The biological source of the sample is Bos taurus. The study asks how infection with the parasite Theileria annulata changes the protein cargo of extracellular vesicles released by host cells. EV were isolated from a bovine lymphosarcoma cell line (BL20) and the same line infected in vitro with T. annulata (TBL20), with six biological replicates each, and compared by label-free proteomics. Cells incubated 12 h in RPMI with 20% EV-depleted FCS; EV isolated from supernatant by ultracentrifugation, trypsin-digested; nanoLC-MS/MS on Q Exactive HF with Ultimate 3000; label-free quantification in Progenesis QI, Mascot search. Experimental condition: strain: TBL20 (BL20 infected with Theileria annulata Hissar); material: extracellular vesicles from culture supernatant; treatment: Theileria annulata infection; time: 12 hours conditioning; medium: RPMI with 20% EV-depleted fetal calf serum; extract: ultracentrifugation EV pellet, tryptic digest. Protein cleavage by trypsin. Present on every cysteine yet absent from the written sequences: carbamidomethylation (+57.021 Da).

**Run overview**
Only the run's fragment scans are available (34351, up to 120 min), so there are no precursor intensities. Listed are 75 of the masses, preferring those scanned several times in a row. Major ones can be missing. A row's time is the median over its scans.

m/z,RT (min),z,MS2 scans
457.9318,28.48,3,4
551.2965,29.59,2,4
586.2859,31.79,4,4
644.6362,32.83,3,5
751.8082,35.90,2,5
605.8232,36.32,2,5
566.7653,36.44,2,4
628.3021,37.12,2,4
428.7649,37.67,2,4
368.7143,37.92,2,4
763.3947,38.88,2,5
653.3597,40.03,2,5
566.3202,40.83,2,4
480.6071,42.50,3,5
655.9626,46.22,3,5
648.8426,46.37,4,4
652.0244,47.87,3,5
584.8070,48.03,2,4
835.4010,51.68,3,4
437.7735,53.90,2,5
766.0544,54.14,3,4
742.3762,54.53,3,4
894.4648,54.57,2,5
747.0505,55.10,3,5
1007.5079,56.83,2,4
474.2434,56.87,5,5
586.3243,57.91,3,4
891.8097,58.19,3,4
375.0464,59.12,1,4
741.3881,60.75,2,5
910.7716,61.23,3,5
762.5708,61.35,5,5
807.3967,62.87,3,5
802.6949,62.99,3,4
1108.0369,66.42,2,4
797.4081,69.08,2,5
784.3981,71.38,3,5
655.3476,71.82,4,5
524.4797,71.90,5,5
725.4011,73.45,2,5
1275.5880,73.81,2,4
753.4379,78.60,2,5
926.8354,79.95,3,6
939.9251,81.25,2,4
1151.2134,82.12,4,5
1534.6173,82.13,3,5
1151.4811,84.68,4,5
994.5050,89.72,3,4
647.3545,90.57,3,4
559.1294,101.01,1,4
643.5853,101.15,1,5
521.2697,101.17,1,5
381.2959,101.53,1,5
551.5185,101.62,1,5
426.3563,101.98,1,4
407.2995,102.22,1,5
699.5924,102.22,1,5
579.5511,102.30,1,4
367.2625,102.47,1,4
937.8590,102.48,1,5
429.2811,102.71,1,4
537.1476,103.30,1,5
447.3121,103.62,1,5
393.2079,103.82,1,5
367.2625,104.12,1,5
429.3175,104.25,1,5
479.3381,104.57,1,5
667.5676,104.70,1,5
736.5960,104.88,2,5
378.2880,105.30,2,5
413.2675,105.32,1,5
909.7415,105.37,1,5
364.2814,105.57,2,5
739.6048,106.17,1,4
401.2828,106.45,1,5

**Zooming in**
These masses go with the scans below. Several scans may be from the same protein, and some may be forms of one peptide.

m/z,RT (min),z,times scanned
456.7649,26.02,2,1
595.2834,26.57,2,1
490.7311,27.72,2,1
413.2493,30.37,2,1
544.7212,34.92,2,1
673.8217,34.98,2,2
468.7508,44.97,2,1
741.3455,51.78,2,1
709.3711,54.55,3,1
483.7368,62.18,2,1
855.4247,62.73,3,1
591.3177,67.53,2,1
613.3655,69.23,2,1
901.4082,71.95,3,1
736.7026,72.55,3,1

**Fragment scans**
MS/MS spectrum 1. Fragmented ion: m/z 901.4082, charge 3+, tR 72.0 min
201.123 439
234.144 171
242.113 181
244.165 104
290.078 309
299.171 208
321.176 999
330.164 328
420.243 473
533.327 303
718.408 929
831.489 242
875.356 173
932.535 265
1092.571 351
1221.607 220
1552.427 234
Plausible peptides:
* TVELSDDDFLGECECTLGQIVSSK - 99%
Protein: Copine-3 (CPNE3, A5PJY9)
Peaks accounted for: b2 = 201.12, y2 = 234.14, internal-EC = 290.08, internal-LGQ = 299.17, y3 = 321.18, b3 = 330.16, y4 = 420.24, y5 = 533.33, y7 = 718.41, y8 = 831.49, b8 = 875.36, y9 = 932.54, y10 = 1092.57, y11 = 1221.61

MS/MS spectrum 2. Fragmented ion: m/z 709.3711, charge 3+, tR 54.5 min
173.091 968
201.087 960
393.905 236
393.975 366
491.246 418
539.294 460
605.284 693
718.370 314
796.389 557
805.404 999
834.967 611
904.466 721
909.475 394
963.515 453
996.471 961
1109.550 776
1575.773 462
Plausible peptides:
* AEAADLRPGDIIVSINGESAK - 90%
Protein: PDZ and LIM domain protein 2 (PDLIM2, Q3T0C8)
Peaks accounted for: a2 = 173.09, b2 = 201.09, y5 = 491.25, y6 = 605.28, y7 = 718.37, y8 = 805.40, y16++ = 834.97, y9 = 904.47, y19++ = 963.52, b10 = 996.47, b11 = 1109.55

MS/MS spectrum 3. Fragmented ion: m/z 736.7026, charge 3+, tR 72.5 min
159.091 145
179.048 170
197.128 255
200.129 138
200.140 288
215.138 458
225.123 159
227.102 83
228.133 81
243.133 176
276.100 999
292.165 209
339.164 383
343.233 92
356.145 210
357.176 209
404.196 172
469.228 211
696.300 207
Plausible peptides:
* EINLWFKPEELIEYKPC - 90%
Protein: Nucleoside diphosphate kinase B (NME2, Q3T0Q4)
Peaks accounted for: imm W = 159.09, y1 = 179.05, internal-IN-CO = 200.14, a2 = 215.14, b2-H2O = 225.12, internal-PE = 227.10, internal-IN = 228.13, b2 = 243.13, y2 = 276.10, internal-YK = 292.17, b3-H2O = 339.16, internal-PEE = 356.15, b3 = 357.18, y3 = 404.20, internal-PEEL = 469.23, y5 = 696.30

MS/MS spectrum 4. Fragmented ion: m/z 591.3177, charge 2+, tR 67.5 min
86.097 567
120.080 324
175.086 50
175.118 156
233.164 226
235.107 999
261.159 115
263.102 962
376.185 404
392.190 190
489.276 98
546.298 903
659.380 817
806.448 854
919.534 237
Plausible peptides:
* DFLFLGTNVR - 99%
Protein: Lipopolysaccharide-binding protein (LBP, Q2TBI0)
Peaks accounted for: imm L/I = 86.10, imm F = 120.08, y1 = 175.12, internal-FL-CO = 233.16, a2 = 235.11, internal-FL = 261.16, b2 = 263.10, b3 = 376.19, y4 = 489.28, y5 = 546.30, y6 = 659.38, y7 = 806.45, y8 = 919.53

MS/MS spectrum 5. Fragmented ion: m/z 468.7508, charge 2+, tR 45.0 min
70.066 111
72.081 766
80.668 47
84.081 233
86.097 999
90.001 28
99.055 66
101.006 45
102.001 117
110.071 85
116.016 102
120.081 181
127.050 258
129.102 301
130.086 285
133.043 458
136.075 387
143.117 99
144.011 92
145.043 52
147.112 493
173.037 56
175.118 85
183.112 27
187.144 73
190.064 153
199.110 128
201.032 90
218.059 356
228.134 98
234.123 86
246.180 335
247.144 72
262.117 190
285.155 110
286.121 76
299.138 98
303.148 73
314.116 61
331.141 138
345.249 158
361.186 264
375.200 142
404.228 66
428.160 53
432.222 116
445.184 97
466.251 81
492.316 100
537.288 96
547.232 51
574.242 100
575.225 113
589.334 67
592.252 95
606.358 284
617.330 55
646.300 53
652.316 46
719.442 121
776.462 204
Plausible peptides:
* CGLAFIQK - 95%
Protein: Zinc finger protein 585A (ZNF585A, A0AAA9SIY2)
Peaks accounted for: imm K-NH3 = 84.08, imm L/I = 86.10, imm F = 120.08, y1-H2O = 129.10, y1-NH3 = 130.09, a1 = 133.04, y1 = 147.11, a2 = 190.06, b2 = 218.06, a3 = 303.15, b3 = 331.14, y5-NH3 = 589.33, y5 = 606.36, y6 = 719.44, y7 = 776.46

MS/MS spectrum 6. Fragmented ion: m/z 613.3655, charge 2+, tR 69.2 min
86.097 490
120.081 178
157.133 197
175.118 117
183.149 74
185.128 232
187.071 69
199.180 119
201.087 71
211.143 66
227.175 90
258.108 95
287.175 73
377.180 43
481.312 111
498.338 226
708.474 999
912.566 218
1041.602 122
Plausible peptides:
* LAEGFPLPLLR - 99%
Protein: Lipopolysaccharide-binding protein (LBP, Q2TBI0)
Peaks accounted for: imm L/I = 86.10, imm F = 120.08, a2 = 157.13, y1 = 175.12, internal-PL-CO = 183.15, b2 = 185.13, internal-EG = 187.07, internal-LL-CO = 199.18, internal-AE = 201.09, internal-PL = 211.14, internal-LL = 227.18, internal-AEG = 258.11, y4-NH3 = 481.31, y4 = 498.34, y6 = 708.47, y8 = 912.57, y9 = 1041.60

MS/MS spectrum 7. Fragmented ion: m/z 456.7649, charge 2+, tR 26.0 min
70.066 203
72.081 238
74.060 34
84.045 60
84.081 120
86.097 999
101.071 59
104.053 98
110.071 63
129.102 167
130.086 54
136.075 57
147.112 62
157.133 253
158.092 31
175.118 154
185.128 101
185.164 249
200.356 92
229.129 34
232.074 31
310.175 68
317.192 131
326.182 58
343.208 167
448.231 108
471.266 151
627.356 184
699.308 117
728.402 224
Plausible peptides:
* ALTGVQPAR - 99%
Protein: Ubiquitin carboxyl-terminal hydrolase 14 (USP14, Q0IIF7)
Peaks accounted for: imm P = 70.07, imm V = 72.08, imm T = 74.06, imm Q-NH3 = 84.05, imm L/I = 86.10, imm Q = 101.07, a2 = 157.13, y1-NH3 = 158.09, y1 = 175.12, b2 = 185.13, y2-NH3 = 229.13, y3-NH3 = 326.18, y3 = 343.21, y4 = 471.27, y6 = 627.36, y7 = 728.40

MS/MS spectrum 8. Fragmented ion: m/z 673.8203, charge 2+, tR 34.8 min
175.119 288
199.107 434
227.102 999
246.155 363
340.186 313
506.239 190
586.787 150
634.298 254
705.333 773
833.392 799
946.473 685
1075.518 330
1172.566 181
Plausible peptides:
* SSPELQAQMEAR - 99%
Protein: Phosphoribosylformylglycinamidine synthase (PFAS, F1N4K1)
Peaks accounted for: y1 = 175.12, internal-PE-CO = 199.11, internal-PE = 227.10, y2 = 246.16, internal-PEL = 340.19, y4 = 506.24, y10++ = 586.79, y5 = 634.30, y6 = 705.33, y7 = 833.39, y8 = 946.47, y9 = 1075.52, y10 = 1172.57

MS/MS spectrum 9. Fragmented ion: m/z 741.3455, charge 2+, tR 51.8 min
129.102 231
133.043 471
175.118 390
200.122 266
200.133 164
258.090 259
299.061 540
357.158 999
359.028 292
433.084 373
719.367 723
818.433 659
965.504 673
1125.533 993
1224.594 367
Plausible peptides:
* CPVCFVGTITGDR - 99%
Protein: Phosphoribosylformylglycinamidine synthase (PFAS, F1N4K1)
Peaks accounted for: a1 = 133.04, y1 = 175.12, b2 = 258.09, b3 = 357.16, y7 = 719.37, y8 = 818.43, y9 = 965.50, y10 = 1125.53, y11 = 1224.59

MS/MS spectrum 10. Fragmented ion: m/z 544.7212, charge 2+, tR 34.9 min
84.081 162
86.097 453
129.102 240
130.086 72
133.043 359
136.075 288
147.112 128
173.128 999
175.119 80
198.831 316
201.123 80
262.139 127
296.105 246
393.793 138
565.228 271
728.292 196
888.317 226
Plausible peptides:
* SLCYGDMDK - 99%
Protein: Copine-3 (CPNE3, A5PJY9)
Peaks accounted for: imm K-NH3 = 84.08, imm L/I = 86.10, y1-H2O = 129.10, y1-NH3 = 130.09, imm C(cam) = 133.04, imm Y = 136.08, y1 = 147.11, a2 = 173.13, b2 = 201.12, y2 = 262.14, y5 = 565.23, y6 = 728.29, y7 = 888.32

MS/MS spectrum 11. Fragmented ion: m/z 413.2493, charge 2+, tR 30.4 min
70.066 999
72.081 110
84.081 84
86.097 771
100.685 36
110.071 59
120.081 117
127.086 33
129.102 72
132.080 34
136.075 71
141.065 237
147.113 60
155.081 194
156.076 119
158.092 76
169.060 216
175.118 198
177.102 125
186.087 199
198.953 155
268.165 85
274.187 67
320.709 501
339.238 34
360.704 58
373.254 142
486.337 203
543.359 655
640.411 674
Plausible peptides:
* ANPGLVVR - 99%
Protein: Lipopolysaccharide-binding protein (LBP, Q2TBI0)
Peaks accounted for: imm P = 70.07, imm V = 72.08, imm L/I = 86.10, internal-PG-CO = 127.09, internal-PG = 155.08, a2 = 158.09, b2-NH3 = 169.06, y1 = 175.12, b2 = 186.09, internal-PGL = 268.17, y2 = 274.19, y6++ = 320.71, y3 = 373.25, y4 = 486.34, y5 = 543.36, y6 = 640.41

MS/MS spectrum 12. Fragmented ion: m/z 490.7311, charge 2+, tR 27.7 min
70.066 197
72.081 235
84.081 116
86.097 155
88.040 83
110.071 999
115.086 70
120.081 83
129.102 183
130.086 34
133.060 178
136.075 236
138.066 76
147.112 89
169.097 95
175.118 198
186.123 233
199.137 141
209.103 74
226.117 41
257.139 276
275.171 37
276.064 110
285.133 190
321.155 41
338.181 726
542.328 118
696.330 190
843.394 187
Plausible peptides:
* HFGSVDYR - 98%
Protein: Lipopolysaccharide-binding protein (LBP, Q2TBI0)
Peaks accounted for: imm V = 72.08, imm D = 88.04, imm H = 110.07, imm F = 120.08, imm Y = 136.08, y1 = 175.12, a2 = 257.14, b2 = 285.13, y2-NH3 = 321.16, y2 = 338.18, y6 = 696.33, y7 = 843.39

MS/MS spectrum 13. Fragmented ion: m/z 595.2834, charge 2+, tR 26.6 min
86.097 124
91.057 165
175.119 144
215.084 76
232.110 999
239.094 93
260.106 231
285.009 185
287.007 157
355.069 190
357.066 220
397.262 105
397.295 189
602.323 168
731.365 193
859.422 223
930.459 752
Plausible peptides:
* CVAQEEQGLR - 99%
Protein: Phosphoribosylformylglycinamidine synthase (PFAS, F1N4K1)
Peaks accounted for: imm L/I = 86.10, y1 = 175.12, a2 = 232.11, b2 = 260.11, y5 = 602.32, y6 = 731.37, y7 = 859.42, y8 = 930.46

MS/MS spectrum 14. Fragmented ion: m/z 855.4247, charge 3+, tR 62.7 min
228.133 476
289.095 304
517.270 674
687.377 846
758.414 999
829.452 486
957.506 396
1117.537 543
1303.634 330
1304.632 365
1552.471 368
Plausible peptides:
* LNFSTPTSSNIVSVCQAAGLGAVDR - 90%
Protein: Phosphoribosylformylglycinamidine synthase (PFAS, F1N4K1)
Peaks accounted for: b2 = 228.13, internal-CQ = 289.10, y5 = 517.27, y7 = 687.38, y8 = 758.41, y9 = 829.45, y10 = 957.51, y11 = 1117.54, y13 = 1303.63, y13 iso1 = 1304.63

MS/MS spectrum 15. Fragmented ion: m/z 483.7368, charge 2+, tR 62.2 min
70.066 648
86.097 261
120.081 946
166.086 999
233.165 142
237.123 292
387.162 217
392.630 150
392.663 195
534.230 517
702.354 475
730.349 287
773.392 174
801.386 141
Plausible peptides:
* DDRFPVAF - 99%
Protein: Lipopolysaccharide-binding protein (LBP, Q2TBI0)
Peaks accounted for: imm P = 70.07, imm F = 120.08, y1 = 166.09, y2 = 237.12, b3 = 387.16, b4 = 534.23, a6 = 702.35, b6 = 730.35, a7 = 773.39, b7 = 801.39

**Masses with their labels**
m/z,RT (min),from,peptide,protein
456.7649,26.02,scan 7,ALTGVQPAR,USP14
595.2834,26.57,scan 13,CVAQEEQGLR,PFAS
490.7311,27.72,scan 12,HFGSVDYR,LBP
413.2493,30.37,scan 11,ANPGLVVR,LBP
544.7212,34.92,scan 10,SLCYGDMDK,CPNE3
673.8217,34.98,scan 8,SSPELQAQMEAR,PFAS
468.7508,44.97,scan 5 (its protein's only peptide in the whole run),CGLAFIQK,ZNF585A (rests on one peptide)
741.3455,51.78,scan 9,CPVCFVGTITGDR,PFAS
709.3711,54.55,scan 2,AEAADLRPGDIIVSINGESAK,PDLIM2
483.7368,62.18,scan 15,DDRFPVAF,LBP
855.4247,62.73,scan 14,LNFSTPTSSNIVSVCQAAGLGAVDR,PFAS
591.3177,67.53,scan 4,DFLFLGTNVR,LBP
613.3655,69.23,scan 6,LAEGFPLPLLR,LBP
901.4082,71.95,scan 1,TVELSDDDFLGECECTLGQIVSSK,CPNE3
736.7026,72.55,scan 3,EINLWFKPEELIEYKPC,NME2

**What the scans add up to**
- Scans 1 and 10: 2 peptides of Copine-3 (CPNE3, A5PJY9). These scans cover residues 86-109 and 200-208 of its 533 residues.
- Scans 4, 6, 11, 12 and 15: 5 peptides of Lipopolysaccharide-binding protein (LBP, Q2TBI0). These scans cover residues 26-33, 70-77, 255-262, 444-454 and 468-477 of its 481 residues.
- Scans 8, 9, 13 and 14: 4 peptides of Phosphoribosylformylglycinamidine synthase (PFAS, F1N4K1). These scans cover residues 123-147, 613-625, 1056-1065 and 1270-1281 of its 1367 residues.